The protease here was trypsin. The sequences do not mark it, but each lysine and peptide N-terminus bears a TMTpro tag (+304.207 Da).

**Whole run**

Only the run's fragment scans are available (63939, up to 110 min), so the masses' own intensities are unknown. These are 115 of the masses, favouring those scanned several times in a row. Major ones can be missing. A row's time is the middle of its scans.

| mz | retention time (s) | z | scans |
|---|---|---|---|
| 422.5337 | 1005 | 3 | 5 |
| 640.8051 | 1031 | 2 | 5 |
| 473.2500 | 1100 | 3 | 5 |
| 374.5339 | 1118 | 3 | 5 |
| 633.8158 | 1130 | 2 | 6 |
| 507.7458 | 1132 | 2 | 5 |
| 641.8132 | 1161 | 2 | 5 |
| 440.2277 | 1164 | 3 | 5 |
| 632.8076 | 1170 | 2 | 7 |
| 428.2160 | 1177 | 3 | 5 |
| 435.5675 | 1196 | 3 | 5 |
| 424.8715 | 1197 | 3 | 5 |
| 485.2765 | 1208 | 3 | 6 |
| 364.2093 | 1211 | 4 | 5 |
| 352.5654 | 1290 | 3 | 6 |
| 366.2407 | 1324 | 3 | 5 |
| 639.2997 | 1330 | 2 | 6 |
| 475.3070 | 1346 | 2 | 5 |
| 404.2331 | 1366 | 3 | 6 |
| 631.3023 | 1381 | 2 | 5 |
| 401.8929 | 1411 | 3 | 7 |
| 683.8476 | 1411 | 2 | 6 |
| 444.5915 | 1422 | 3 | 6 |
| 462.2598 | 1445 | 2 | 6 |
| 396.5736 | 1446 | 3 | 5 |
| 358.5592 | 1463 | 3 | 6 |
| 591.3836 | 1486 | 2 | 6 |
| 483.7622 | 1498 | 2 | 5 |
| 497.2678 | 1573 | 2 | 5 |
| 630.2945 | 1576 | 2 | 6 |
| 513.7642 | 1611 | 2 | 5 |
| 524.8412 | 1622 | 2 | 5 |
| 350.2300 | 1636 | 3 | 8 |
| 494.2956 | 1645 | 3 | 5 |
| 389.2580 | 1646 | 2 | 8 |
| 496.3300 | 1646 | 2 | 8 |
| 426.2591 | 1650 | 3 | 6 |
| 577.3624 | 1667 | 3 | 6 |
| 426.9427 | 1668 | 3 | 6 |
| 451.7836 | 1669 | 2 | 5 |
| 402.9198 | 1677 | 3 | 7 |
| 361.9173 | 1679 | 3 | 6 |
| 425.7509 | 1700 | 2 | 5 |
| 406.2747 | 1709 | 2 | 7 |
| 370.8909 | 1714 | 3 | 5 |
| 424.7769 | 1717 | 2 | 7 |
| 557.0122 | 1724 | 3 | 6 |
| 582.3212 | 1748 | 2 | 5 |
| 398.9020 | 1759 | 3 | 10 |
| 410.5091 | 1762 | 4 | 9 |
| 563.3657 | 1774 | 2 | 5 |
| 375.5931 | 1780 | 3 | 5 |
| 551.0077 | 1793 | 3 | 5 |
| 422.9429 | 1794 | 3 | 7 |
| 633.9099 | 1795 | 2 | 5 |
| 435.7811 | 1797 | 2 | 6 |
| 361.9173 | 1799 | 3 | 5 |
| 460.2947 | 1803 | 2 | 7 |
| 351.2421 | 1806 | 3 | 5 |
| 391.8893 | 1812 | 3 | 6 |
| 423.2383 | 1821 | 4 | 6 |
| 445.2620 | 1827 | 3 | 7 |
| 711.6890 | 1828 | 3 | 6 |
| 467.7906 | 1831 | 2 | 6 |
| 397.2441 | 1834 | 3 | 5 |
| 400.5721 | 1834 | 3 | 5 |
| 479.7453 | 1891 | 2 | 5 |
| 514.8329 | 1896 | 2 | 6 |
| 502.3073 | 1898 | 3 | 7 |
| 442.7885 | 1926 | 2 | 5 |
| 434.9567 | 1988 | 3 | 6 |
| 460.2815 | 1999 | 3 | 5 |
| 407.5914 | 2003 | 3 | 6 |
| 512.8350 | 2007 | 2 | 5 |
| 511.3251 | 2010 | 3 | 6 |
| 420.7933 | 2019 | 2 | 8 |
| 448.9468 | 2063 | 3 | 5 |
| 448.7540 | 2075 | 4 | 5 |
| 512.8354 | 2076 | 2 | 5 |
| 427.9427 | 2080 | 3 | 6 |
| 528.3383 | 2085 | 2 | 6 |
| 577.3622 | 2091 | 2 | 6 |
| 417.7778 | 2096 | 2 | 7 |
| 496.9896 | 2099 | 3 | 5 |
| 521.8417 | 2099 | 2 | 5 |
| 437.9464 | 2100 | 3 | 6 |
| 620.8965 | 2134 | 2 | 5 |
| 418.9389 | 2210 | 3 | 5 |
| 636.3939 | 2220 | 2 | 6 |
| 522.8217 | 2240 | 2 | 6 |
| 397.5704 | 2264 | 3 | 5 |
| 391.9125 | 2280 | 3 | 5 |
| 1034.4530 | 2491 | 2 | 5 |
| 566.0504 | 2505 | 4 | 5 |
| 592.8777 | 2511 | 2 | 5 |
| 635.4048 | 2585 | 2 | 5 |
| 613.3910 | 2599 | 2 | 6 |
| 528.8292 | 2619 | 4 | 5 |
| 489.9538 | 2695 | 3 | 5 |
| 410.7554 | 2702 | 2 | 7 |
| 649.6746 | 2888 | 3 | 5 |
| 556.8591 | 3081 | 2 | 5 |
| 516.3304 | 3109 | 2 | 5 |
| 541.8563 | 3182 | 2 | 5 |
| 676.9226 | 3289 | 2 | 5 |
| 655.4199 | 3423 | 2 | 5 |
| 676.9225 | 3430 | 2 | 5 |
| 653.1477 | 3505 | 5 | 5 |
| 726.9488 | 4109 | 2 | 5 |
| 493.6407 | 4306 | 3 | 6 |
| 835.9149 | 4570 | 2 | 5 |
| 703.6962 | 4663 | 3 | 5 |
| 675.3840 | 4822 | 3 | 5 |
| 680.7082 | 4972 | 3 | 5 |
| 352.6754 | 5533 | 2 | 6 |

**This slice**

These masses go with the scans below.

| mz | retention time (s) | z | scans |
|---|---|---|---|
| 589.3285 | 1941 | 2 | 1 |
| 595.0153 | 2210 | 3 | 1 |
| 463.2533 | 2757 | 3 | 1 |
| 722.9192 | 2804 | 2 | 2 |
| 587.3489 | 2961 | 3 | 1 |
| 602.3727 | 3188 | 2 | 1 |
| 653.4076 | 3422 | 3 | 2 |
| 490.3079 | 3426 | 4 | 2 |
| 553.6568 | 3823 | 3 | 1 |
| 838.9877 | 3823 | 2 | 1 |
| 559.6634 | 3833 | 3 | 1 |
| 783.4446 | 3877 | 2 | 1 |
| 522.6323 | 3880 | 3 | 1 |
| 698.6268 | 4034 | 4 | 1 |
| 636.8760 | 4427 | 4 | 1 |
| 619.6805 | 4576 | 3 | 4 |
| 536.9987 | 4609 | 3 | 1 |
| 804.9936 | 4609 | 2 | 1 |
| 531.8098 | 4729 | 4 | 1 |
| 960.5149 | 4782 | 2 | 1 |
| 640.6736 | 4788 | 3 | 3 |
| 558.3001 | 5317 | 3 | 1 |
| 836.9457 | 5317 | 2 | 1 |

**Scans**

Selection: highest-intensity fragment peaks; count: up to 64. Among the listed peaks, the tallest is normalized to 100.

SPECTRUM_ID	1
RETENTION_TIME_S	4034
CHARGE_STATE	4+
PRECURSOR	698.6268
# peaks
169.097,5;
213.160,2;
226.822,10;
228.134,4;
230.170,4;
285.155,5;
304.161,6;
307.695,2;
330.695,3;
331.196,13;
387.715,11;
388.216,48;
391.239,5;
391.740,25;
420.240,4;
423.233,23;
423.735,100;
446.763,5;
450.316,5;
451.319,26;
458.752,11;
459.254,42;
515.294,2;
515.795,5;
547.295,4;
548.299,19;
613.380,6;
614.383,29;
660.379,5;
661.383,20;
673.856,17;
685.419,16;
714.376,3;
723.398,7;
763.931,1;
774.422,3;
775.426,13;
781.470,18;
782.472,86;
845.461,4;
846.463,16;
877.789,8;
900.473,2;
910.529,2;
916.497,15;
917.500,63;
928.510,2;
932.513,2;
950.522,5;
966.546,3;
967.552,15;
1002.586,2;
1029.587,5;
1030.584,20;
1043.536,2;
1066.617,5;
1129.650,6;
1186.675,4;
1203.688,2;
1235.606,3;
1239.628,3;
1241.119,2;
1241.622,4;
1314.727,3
Peptide matches:
* KASSFNSDFRDLTPIAEER (0.75)
Explained peaks: y2+ = 304.161, y11++ = 673.856, y6+ = 714.376, b8++ = 723.398, y8+ = 928.510, y9+ = 1043.536

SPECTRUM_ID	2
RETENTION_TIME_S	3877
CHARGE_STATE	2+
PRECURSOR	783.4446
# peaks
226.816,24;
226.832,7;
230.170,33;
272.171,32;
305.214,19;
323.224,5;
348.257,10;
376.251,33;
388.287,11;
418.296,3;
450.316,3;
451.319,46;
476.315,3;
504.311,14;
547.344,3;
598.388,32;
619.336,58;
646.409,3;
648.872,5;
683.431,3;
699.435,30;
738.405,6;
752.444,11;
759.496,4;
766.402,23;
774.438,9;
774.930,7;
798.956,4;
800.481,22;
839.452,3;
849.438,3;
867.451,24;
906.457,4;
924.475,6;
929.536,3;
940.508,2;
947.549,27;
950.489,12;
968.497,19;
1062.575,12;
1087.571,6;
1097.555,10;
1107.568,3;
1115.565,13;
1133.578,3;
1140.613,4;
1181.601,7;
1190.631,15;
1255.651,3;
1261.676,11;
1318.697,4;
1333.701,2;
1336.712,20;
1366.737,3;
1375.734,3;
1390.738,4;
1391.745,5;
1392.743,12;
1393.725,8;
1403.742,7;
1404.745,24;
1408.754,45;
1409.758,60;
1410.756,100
Peptide matches:
* AQDFTTFK (0.99)
Explained peaks: intact tag = 305.214, a1+ = 348.257, b1+ = 376.251, y1+ = 451.319, a2+ = 476.315, b2+ = 504.311, y2+ = 598.388, b3+ = 619.336, y3+ = 699.435, a4+ = 738.405, b4+ = 766.402, precursor-H2O++ = 774.438, precursor-NH3++ = 774.930, y4+ = 800.481, a5+ = 839.452, b5-H2O+ = 849.438, b5+ = 867.451, y5-H2O+ = 929.536, a6+ = 940.508, y5+ = 947.549, b6-H2O+ = 950.489, b6+ = 968.497, y6+ = 1062.575, a7+ = 1087.571, b7-H2O+ = 1097.555, b7+ = 1115.565, y7+ = 1190.631

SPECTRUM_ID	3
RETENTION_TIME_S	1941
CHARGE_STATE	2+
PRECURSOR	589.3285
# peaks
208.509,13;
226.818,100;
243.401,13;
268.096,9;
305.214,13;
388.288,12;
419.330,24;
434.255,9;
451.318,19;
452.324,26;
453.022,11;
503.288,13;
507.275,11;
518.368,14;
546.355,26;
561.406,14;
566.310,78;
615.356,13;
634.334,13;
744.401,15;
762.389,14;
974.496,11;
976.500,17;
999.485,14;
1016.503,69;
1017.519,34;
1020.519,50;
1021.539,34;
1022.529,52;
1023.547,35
Peptide matches:
* EEAQQLR (0.70)
Explained peaks: intact tag = 305.214, b1+ = 434.255, y5+ = 615.356, b3+ = 634.334, y6+ = 744.401, b4+ = 762.389

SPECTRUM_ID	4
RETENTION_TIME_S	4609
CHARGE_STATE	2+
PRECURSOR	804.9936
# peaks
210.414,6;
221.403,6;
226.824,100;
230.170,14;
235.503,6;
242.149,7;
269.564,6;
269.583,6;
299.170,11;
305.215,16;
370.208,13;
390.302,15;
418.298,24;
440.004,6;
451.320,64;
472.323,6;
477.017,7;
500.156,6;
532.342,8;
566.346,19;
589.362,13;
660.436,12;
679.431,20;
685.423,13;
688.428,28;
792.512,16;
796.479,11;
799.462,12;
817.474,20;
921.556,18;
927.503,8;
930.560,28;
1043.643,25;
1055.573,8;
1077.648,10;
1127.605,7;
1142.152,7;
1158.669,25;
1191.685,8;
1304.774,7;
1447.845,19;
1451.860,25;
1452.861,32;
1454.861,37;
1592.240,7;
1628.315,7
Peptide matches:
* LNGVELLDK (0.99)
Explained peaks: intact tag = 305.215, a1+ = 390.302, b1+ = 418.298, y1+ = 451.320, b2+ = 532.342, y2+ = 566.346, b3+ = 589.362, a4+ = 660.436, y3+ = 679.431, b4+ = 688.428, y4+ = 792.512, precursor-NH3++ = 796.479, b5-H2O+ = 799.462, b5+ = 817.474, y5+ = 921.556, b6+ = 930.560, b7+ = 1043.643, y7+ = 1077.648, b8+ = 1158.669, y8+ = 1191.685

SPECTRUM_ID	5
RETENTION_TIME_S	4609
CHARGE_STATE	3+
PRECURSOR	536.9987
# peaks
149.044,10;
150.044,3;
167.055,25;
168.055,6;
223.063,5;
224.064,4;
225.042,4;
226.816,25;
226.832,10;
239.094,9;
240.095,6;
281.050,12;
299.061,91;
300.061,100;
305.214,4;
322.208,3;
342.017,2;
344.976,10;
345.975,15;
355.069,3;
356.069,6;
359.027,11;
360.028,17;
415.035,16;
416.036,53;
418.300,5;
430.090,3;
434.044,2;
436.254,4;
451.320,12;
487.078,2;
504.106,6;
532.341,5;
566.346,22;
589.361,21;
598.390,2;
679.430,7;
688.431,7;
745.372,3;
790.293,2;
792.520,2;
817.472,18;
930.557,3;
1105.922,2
The same neutral mass as scan 4, in a different charge state and at about the same time. Shared peaks include that scan's b3+, b4+, b5+, b6+, y1+, y2+, y3+ and y4+.
Peptide matches:
* LNGVELLDK (0.99)
Explained peaks: intact tag = 305.214, b1+ = 418.300, y1+ = 451.320, b2+ = 532.341, y2+ = 566.346, b3+ = 589.361, y3+ = 679.430, b4+ = 688.431, y4+ = 792.520, b5+ = 817.472, b6+ = 930.557

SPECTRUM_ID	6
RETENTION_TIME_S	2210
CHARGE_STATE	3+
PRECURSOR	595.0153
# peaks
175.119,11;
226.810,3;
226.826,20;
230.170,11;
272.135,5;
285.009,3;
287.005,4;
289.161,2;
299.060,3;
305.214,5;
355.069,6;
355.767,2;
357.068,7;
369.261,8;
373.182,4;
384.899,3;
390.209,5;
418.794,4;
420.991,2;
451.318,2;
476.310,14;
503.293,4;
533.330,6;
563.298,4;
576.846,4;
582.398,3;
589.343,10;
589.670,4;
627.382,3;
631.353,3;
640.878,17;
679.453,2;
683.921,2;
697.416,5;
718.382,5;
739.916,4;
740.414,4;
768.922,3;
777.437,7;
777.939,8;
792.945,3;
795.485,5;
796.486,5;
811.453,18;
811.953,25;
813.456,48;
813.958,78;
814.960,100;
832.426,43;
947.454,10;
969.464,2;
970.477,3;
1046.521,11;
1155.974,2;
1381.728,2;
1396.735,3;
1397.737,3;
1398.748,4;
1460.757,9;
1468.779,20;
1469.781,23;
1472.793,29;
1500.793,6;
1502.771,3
Peptide matches:
* KVDNSQITNR (0.99)
Explained peaks: y1+ = 175.119, y2-NH3+ = 272.135, y2+ = 289.161, intact tag = 305.214, b1++ = 369.261, y3-NH3+ = 373.182, y3+ = 390.209, b2++ = 418.794, b3++ = 476.310, y4+ = 503.293, b4++ = 533.330, b5++ = 576.846, precursor-NH3+++ = 589.343, y5+ = 631.353, b6++ = 640.878, b7++ = 697.416, y6+ = 718.382, y7+ = 832.426, y8+ = 947.454, y9+ = 1046.521

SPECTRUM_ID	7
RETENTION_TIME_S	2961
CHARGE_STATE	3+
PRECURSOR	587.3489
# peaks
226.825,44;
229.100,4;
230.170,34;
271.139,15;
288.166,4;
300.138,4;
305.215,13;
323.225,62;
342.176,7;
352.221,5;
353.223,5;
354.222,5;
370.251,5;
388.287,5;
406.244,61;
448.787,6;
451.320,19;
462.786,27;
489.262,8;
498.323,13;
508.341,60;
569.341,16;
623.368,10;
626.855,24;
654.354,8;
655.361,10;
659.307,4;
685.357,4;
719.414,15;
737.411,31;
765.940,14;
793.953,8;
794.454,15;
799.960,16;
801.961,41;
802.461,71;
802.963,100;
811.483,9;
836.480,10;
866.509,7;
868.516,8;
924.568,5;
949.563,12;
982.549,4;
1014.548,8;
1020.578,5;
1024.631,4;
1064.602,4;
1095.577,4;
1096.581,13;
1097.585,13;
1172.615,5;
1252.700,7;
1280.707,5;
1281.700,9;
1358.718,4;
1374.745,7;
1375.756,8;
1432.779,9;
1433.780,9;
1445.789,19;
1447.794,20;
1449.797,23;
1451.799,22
Peptide matches:
* FVNILM[Oxidation]VDGK (0.85)
Explained peaks: intact tag = 305.215, y1+ = 451.320, y2+ = 508.341, y3+ = 623.368, y6+ = 982.549, b6-H2O+ = 1020.578, b8+ = 1252.700

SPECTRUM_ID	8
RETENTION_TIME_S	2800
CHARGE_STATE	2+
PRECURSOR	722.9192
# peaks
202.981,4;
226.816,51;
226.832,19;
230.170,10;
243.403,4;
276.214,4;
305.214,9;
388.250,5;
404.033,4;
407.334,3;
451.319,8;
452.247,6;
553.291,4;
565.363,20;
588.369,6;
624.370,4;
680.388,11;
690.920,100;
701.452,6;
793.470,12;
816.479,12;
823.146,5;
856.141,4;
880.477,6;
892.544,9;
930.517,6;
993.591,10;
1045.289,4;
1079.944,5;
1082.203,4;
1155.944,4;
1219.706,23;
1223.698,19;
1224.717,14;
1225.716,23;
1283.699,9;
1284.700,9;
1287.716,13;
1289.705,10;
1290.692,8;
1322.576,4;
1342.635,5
Peptide matches:
* M[Oxidation]TVIDNK (0.99)
Explained peaks: intact tag = 305.214, y1+ = 451.319, b1+ = 452.247, b2+ = 553.291, y2+ = 565.363, b3-CH4SO+ = 588.369, a3+ = 624.370, y3+ = 680.388, precursor-CH4SO++ = 690.920, b4-CH4SO+ = 701.452, y4+ = 793.470, b5-CH4SO+ = 816.479, b5+ = 880.477, y5+ = 892.544, b6-CH4SO+ = 930.517, y6+ = 993.591

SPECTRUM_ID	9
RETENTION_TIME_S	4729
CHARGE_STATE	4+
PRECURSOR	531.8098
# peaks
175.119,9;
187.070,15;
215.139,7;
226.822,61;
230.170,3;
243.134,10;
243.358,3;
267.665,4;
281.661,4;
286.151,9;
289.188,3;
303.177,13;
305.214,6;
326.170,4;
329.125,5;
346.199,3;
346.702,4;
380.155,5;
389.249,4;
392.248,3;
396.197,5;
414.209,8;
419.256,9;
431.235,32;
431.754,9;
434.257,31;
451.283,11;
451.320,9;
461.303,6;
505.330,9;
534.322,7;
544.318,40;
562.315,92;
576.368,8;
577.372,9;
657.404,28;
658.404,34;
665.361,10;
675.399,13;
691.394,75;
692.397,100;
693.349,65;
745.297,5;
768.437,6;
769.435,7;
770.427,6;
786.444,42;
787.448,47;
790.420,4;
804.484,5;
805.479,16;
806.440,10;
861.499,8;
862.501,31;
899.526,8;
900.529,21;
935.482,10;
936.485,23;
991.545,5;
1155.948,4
Peptide matches: no peptide assigned

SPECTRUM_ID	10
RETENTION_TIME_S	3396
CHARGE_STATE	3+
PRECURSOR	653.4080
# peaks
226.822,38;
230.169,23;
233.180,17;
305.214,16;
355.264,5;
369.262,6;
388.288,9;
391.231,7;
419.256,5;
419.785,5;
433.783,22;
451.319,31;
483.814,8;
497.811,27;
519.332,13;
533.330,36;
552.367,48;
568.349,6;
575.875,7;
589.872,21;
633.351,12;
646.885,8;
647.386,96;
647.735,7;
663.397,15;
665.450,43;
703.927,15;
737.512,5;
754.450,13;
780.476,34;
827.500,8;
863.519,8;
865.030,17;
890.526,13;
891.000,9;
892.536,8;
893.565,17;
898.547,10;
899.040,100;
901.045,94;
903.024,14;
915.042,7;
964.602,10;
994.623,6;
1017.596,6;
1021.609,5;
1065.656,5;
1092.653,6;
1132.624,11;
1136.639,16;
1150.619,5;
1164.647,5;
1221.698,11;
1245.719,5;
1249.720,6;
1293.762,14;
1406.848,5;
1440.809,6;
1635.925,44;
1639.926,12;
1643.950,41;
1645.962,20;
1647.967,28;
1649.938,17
Peptide matches:
* KEQALDITK (0.50)
* KEQALDLTK (0.50)
The sequence fits with Ile and with Leu.
Explained peaks under the best match: intact tag = 305.214, b1++ = 369.262, b2++ = 433.783, y1+ = 451.319, b3++ = 497.811, b4++ = 533.330, y2+ = 552.367, b5++ = 589.872, b6++ = 647.386, precursor-NH3+++ = 647.735, y3+ = 665.450, b7++ = 703.927, b1+ = 737.512, b8++ = 754.450, y4+ = 780.476, y5+ = 893.565, y6+ = 964.602, b3+ = 994.623, b4+ = 1065.656, y7+ = 1092.653, y8+ = 1221.698, b6+ = 1293.762, b7+ = 1406.848

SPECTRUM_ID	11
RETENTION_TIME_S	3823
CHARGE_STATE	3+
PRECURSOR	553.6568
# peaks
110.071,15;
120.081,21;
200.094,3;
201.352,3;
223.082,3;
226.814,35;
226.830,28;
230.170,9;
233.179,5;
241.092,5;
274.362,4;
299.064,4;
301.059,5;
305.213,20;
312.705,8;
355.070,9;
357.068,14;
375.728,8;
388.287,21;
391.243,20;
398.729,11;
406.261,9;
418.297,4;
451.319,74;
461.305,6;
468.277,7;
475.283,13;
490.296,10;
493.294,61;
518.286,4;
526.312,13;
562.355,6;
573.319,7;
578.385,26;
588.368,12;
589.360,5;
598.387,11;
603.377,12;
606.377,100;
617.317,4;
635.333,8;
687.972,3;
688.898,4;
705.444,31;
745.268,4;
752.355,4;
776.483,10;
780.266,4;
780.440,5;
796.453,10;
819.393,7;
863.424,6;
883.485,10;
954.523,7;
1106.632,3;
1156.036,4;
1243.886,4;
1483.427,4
Peptide matches:
* TSIVASD[Dehydrated]TFK (0.50)
* TSIVASDT[Dehydrated]FK (0.35)
The doubt is over which residue is modified.
Explained peaks under the best match: imm F = 120.081, intact tag = 305.213, y4++ = 398.729, b1+ = 406.261, y1+ = 451.319, b2-H2O+ = 475.283, b2+ = 493.294, a3+ = 578.385, b3-H2O+ = 588.368, y2+ = 598.387, b3+ = 606.377, b4+ = 705.444, b5+ = 776.483, y4+ = 796.453, y5+ = 883.485, y6+ = 954.523

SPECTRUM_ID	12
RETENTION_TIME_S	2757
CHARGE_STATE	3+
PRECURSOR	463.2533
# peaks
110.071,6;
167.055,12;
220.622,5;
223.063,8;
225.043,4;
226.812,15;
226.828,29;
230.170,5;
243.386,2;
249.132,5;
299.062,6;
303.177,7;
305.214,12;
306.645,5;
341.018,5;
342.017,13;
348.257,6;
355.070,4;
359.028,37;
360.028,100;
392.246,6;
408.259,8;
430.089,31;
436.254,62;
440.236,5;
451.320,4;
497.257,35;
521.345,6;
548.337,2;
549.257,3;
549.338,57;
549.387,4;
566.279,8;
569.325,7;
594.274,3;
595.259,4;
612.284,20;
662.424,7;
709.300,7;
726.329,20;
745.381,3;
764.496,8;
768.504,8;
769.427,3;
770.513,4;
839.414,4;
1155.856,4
Peptide matches:
* MLLNN[Deamidated]GHQR (0.99)
Explained peaks: imm H = 110.071, y3++ = 220.622, y4++ = 249.132, y2+ = 303.177, intact tag = 305.214, y5++ = 306.645, a1+ = 408.259, b1+ = 436.254, y3+ = 440.236, y4+ = 497.257, a2+ = 521.345, b2+ = 549.338, y5-NH3+ = 595.259, y5+ = 612.284, b3+ = 662.424, y6-NH3+ = 709.300, y6+ = 726.329, y7+ = 839.414

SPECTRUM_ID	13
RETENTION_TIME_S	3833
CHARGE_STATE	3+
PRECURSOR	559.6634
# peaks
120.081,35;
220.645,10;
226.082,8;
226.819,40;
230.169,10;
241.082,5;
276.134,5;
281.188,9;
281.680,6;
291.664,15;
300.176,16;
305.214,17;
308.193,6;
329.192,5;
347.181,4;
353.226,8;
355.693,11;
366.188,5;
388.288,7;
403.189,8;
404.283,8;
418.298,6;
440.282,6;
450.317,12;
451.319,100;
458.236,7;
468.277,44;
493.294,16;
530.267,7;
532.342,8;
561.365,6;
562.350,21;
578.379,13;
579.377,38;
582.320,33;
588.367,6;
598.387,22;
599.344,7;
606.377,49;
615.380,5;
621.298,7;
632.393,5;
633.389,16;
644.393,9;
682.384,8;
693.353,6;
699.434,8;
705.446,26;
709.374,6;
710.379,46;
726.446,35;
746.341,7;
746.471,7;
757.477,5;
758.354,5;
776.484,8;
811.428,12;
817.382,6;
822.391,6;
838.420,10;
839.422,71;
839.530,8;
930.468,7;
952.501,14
Peptide matches:
* TSIVASDTFK (0.99)
Explained peaks: imm F = 120.081, intact tag = 305.214, y1+ = 451.319, b2+ = 493.294, a3+ = 578.379, b3-H2O+ = 588.367, y2+ = 598.387, b3+ = 606.377, y3+ = 699.434, b4+ = 705.446, b5+ = 776.484
Looks chimeric with: YNQELFQK [z=3] - y2+ = 579.377, b2+ = 582.320, b3+ = 710.379, y3+ = 726.446, b4+ = 839.422, y4+ = 839.530, b5+ = 952.501

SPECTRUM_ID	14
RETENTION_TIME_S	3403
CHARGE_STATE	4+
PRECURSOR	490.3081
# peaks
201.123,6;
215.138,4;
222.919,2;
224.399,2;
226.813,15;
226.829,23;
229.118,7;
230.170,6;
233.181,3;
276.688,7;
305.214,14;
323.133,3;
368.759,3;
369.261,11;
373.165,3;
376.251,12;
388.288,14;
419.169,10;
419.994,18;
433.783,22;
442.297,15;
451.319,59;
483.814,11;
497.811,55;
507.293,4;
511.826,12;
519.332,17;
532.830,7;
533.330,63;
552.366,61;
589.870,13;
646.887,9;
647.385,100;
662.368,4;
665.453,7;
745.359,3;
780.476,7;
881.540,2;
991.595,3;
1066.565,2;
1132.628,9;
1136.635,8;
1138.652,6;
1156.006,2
Peptide matches:
* KEQALDITK (0.50)
* KEQALDLTK (0.50)
The sequence fits with Ile and with Leu.
Explained peaks under the best match: LD-CO internal = 201.123, IT internal = 215.138, LD internal = 229.118, y2++ = 276.688, intact tag = 305.214, b1++ = 369.261, b2++ = 433.783, y1+ = 451.319, b3++ = 497.811, b4++ = 533.330, y2+ = 552.366, b5++ = 589.870, b6++ = 647.385, y3+ = 665.453, y4+ = 780.476

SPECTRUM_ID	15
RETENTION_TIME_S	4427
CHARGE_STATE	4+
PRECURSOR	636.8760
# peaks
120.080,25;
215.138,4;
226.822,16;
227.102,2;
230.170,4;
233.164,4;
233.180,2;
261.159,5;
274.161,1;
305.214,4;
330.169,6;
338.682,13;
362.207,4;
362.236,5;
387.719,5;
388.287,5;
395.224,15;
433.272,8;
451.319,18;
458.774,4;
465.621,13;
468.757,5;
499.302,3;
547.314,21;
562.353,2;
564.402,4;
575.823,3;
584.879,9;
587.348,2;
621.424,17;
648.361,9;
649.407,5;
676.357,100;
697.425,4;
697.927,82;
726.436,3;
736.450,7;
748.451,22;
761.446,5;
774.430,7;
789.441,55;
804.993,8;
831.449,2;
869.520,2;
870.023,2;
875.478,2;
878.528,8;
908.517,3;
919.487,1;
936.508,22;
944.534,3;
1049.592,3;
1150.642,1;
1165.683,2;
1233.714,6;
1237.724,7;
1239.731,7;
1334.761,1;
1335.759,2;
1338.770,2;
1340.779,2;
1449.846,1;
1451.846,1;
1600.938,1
Peptide matches:
* GANEIFLTPEKDGLK (0.99)
Explained peaks: imm F = 120.080, LT internal = 215.138, PE internal = 227.102, IF-CO internal = 233.164, IF internal = 261.159, intact tag = 305.214, FLT internal = 362.207, b1+ = 362.236, b2+ = 433.272, y1+ = 451.319, y7+++ = 465.621, y8+++ = 499.302, b3+ = 547.314, EK internal = 562.353, y2+ = 564.402, y5++ = 584.879, y3+ = 621.424, a4+ = 648.361, y6++ = 649.407, b4+ = 676.357, y7++ = 697.927, y4+ = 736.450, y8++ = 748.451, a5+ = 761.446, PEKD internal = 774.430, b5+ = 789.441, y9++ = 804.993, PEKDG internal = 831.449, y10-H2O++ = 869.520, y10-H2O++ isotope = 870.023, y10++ = 878.528, a6+ = 908.517, b6-NH3+ = 919.487, b6+ = 936.508, PEKDGL internal = 944.534, b7+ = 1049.592, b8+ = 1150.642

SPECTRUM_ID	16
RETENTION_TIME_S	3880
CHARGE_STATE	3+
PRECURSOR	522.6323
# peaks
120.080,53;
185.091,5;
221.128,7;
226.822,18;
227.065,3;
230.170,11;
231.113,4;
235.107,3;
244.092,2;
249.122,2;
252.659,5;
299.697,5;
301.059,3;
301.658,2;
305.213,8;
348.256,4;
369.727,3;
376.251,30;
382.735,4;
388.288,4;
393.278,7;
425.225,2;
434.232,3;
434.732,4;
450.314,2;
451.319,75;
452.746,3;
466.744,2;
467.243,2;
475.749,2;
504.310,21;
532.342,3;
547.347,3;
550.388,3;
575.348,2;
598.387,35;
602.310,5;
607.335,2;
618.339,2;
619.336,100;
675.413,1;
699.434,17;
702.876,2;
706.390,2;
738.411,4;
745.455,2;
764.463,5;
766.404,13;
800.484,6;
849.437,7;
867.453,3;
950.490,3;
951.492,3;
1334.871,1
The same neutral mass as scan 2, in a different charge state and at about the same time. The peaks in common include that scan's b2+, b3+, b4+, b5+, y1+, y2+, y3+ and y4+.
Peptide matches:
* AQDFTTFK (0.99)
Explained peaks: imm F = 120.080, FT-CO internal = 221.128, FT-H2O internal = 231.113, QD internal = 244.092, FT internal = 249.122, y2++ = 299.697, intact tag = 305.213, a1+ = 348.256, b1+ = 376.251, y1+ = 451.319, b2+ = 504.310, y2+ = 598.387, b3-NH3+ = 602.310, b3+ = 619.336, y3+ = 699.434, a4+ = 738.411, b4+ = 766.404, y4+ = 800.484, b5-H2O+ = 849.437, b5+ = 867.453, b6-H2O+ = 950.490, b6-H2O+ isotope = 951.492

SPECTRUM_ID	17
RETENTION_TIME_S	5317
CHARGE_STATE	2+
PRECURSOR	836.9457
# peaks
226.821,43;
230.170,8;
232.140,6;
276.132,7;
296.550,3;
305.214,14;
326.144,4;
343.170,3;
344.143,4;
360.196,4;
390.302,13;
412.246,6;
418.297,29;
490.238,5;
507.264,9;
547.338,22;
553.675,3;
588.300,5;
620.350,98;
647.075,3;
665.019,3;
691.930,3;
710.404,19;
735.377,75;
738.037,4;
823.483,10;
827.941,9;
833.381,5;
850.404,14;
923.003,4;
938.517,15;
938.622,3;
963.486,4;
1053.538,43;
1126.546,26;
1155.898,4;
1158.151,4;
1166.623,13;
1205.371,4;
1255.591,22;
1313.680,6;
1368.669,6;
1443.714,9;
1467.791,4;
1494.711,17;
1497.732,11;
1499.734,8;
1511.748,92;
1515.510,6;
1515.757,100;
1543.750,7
Peptide matches:
* LEYLDDIFQGR (0.99)
Explained peaks: y2+ = 232.140, FQ internal = 276.132, intact tag = 305.214, y3-NH3+ = 343.170, LDD internal = 344.143, y3+ = 360.196, a1+ = 390.302, b1+ = 418.297, y4-NH3+ = 490.238, y4+ = 507.264, b2+ = 547.338, y5+ = 620.350, b3+ = 710.404, y6+ = 735.377, b4+ = 823.483, precursor-H2O++ = 827.941, y7-NH3+ = 833.381, y7+ = 850.404, b5+ = 938.517, y8+ = 963.486, b6+ = 1053.538, y9+ = 1126.546, b7+ = 1166.623, y10+ = 1255.591, b8+ = 1313.680

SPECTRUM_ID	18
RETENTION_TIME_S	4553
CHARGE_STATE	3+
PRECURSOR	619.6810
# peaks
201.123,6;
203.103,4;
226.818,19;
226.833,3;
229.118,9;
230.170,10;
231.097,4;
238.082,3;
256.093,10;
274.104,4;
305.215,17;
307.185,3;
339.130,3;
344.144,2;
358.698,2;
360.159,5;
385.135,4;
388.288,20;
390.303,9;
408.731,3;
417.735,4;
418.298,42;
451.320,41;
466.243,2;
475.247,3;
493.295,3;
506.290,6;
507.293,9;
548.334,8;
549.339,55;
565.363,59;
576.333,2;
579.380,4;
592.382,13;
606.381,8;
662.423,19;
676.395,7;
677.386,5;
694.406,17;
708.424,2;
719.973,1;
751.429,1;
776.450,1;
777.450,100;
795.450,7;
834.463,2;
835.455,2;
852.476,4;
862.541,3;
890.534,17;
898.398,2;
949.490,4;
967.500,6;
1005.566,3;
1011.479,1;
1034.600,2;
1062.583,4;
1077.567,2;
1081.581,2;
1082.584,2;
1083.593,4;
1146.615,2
Peptide matches:
* IMIDLDGTENK (0.99)
Explained peaks: ID-CO internal = 201.123, TE-CO internal = 203.103, ID internal = 229.118, TE internal = 231.097, DGT-H2O internal = 256.093, DGT internal = 274.104, intact tag = 305.215, DLD internal = 344.144, MID internal = 360.159, a1+ = 390.303, y5-H2O++ = 417.735, b1+ = 418.298, y1+ = 451.320, y6-H2O++ = 475.247, y2-NH3+ = 548.334, b2+ = 549.339, y2+ = 565.363, b3+ = 662.423, y3-H2O+ = 676.395, y3-NH3+ = 677.386, y3+ = 694.406, b4+ = 777.450, y4+ = 795.450, y5-H2O+ = 834.463, y5-NH3+ = 835.455, y5+ = 852.476, a5+ = 862.541, b5+ = 890.534, y6-H2O+ = 949.490, y6+ = 967.500, b6+ = 1005.566, b7+ = 1062.583

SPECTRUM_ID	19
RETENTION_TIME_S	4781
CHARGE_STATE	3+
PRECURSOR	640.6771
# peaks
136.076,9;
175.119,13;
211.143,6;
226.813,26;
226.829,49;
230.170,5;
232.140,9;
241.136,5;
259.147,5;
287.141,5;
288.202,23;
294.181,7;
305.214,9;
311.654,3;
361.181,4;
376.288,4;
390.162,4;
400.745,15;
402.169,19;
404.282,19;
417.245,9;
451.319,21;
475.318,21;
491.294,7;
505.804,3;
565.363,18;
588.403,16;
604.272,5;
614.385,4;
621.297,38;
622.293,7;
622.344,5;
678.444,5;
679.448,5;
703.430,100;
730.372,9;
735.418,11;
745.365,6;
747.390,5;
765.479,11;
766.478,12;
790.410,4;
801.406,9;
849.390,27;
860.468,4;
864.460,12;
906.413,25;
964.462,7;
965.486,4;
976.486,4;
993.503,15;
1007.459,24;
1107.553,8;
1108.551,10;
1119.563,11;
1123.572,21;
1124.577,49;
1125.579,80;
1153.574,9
Peptide matches:
* VALDPLTGPMPYQ[Deamidated]GR (0.99)
Explained peaks: imm Y = 136.076, y1+ = 175.119, y2+ = 232.140, intact tag = 305.214, y3+ = 361.181, a1+ = 376.288, PYQ[Deamidated] internal = 390.162, b1+ = 404.282, b2+ = 475.318, b3+ = 588.403, y5-NH3+ = 604.272, y5+ = 621.297, b4+ = 703.430, y7+ = 849.390, y8+ = 906.413, y9+ = 1007.459

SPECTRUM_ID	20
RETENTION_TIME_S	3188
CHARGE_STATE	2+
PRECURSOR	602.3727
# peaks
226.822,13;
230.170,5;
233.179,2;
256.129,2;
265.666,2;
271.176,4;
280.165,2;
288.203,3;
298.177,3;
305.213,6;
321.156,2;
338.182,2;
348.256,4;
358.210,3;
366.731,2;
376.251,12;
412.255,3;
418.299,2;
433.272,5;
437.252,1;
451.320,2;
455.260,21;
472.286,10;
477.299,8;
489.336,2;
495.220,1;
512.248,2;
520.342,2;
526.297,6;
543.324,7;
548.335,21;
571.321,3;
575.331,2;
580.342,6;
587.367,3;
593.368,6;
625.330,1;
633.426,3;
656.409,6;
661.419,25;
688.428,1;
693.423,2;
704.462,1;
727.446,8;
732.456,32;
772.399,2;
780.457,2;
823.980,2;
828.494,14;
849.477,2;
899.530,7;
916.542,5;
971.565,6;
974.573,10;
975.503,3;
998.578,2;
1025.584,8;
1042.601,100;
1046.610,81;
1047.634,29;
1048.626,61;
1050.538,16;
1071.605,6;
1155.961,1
Peptide matches:
* ATAIAPSLR (0.99)
Explained peaks: APS internal = 256.129, y2-NH3+ = 271.176, PSL-H2O internal = 280.165, y2+ = 288.203, PSL internal = 298.177, intact tag = 305.213, a1+ = 348.256, y3-NH3+ = 358.210, b1+ = 376.251, y4-NH3+ = 455.260, y4+ = 472.286, b2+ = 477.299, a3+ = 520.342, y5-NH3+ = 526.297, y5+ = 543.324, b3+ = 548.335, precursor-H2O++ = 593.368, a4+ = 633.426, y6+ = 656.409, b4+ = 661.419, a5+ = 704.462, y7+ = 727.446, b5+ = 732.456, y8+ = 828.494, b7+ = 916.542
Looks chimeric with: QFISSYR [z=2] - y2+ = 338.182, y4+ = 512.248, b2+ = 580.342, y5+ = 625.330, b3+ = 693.423, y6+ = 772.399, b4+ = 780.457

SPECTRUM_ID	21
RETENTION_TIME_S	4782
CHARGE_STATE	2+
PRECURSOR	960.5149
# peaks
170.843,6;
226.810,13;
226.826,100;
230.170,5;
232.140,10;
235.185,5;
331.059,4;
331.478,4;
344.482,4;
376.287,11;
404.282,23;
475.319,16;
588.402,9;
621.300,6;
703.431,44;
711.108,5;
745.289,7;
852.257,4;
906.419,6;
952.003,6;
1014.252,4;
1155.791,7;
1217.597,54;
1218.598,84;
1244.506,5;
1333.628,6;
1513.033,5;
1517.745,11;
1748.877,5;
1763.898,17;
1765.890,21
Same neutral mass as scan 19, at another charge and at about the same time. Shared peaks include scan 19's b1+, b2+, b3+, b4+, y2+, y5+ and y8+.
Peptide matches:
* VALDPLTGPMPYQ[Deamidated]GR (0.95)
Explained peaks: y2+ = 232.140, a1+ = 376.287, b1+ = 404.282, b2+ = 475.319, b3+ = 588.402, y5+ = 621.300, b4+ = 703.431, y8+ = 906.419, precursor-NH3++ = 952.003, y11+ = 1217.597

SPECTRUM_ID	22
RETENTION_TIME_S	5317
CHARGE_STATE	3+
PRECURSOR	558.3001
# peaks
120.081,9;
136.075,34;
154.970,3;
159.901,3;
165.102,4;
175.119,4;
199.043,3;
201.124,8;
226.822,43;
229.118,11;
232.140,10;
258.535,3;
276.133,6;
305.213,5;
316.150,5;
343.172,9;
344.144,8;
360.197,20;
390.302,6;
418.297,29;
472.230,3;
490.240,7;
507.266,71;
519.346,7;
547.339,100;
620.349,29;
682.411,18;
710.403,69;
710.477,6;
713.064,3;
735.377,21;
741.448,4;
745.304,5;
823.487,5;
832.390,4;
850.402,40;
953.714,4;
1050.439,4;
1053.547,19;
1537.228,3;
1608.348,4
Same neutral mass as scan 17, in a different charge state and at about the same time. Shared peaks include scan 17's b4+, b6+, y2+, y3+, y4+, y5+, y6+ and y7+.
Peptide matches:
* LEYLDDIFQGR (0.99)
Explained peaks: imm F = 120.081, imm Y = 136.075, y1+ = 175.119, LD-CO internal = 201.124, LD internal = 229.118, y2+ = 232.140, FQ internal = 276.133, intact tag = 305.213, y3-NH3+ = 343.172, LDD internal = 344.144, y3+ = 360.197, a1+ = 390.302, b1+ = 418.297, y4-NH3+ = 490.240, y4+ = 507.266, a2+ = 519.346, b2+ = 547.339, y5+ = 620.349, a3+ = 682.411, b3+ = 710.403, y6+ = 735.377, b4+ = 823.487, y7-H2O+ = 832.390, y7+ = 850.402, b6+ = 1053.547

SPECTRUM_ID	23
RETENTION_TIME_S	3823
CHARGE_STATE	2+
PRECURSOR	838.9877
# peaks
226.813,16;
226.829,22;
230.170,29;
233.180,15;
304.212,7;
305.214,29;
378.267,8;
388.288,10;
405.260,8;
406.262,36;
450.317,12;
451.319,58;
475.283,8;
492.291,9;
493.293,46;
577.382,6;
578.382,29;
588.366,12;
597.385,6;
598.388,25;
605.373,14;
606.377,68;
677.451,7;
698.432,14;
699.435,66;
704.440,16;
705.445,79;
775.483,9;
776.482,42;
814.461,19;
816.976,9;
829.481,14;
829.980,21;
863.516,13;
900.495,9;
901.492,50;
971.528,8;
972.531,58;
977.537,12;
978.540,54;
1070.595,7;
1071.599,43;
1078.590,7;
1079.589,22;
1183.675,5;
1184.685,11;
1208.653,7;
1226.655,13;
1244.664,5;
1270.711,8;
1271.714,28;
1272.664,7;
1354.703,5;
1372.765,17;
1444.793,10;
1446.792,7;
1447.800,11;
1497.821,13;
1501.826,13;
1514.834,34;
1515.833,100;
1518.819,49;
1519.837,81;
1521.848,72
The same neutral mass as scan 13, in a different charge state and at about the same time. The peaks in common include scan 13's b2+, b3+, b4+, b5+, y1+, y2+ and y3+.
Peptide matches:
* TSIVASDTFK (0.99)
Explained peaks: intact tag = 305.214, a1+ = 378.267, b1+ = 406.262, y1+ = 451.319, b2-H2O+ = 475.283, b2+ = 493.293, a3+ = 578.382, b3-H2O+ = 588.366, y2+ = 598.388, b3+ = 606.377, a4+ = 677.451, y3+ = 699.435, b4+ = 705.445, b5+ = 776.482, y4+ = 814.461, precursor-H2O++ = 829.980, b6+ = 863.516, y5+ = 901.492, y6+ = 972.531, b7+ = 978.540, y7+ = 1071.599, b8+ = 1079.589, y8+ = 1184.685, b9-H2O+ = 1208.653, b9+ = 1226.655, y9+ = 1271.714

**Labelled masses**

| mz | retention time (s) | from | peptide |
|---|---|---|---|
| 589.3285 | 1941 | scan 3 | EEAQQLR (uncertain) |
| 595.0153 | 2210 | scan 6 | KVDNSQITNR |
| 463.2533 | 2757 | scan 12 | MLLNN[Deamidated]GHQR |
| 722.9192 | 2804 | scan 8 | M[Oxidation]TVIDNK |
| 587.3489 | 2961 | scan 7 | FVNILM[Oxidation]VDGK |
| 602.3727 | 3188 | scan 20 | ATAIAPSLR |
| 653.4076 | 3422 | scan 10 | KEQALDITK (I or L uncertain) |
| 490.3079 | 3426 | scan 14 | KEQALDITK (I or L uncertain) |
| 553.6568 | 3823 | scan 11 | TSIVASD[Dehydrated]TFK (site uncertain) |
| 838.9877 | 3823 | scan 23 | TSIVASDTFK |
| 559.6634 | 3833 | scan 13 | TSIVASDTFK |
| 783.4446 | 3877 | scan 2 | AQDFTTFK |
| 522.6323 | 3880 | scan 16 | AQDFTTFK |
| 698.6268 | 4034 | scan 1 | KASSFNSDFRDLTPIAEER (uncertain) |
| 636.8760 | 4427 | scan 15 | GANEIFLTPEKDGLK |
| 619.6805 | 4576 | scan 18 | IMIDLDGTENK |
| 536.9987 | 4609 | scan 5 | LNGVELLDK |
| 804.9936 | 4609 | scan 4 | LNGVELLDK |
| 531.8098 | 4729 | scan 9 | not assigned |
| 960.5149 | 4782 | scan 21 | VALDPLTGPMPYQ[Deamidated]GR |
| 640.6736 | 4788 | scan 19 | VALDPLTGPMPYQ[Deamidated]GR |
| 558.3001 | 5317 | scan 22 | LEYLDDIFQGR |
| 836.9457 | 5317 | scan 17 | LEYLDDIFQGR |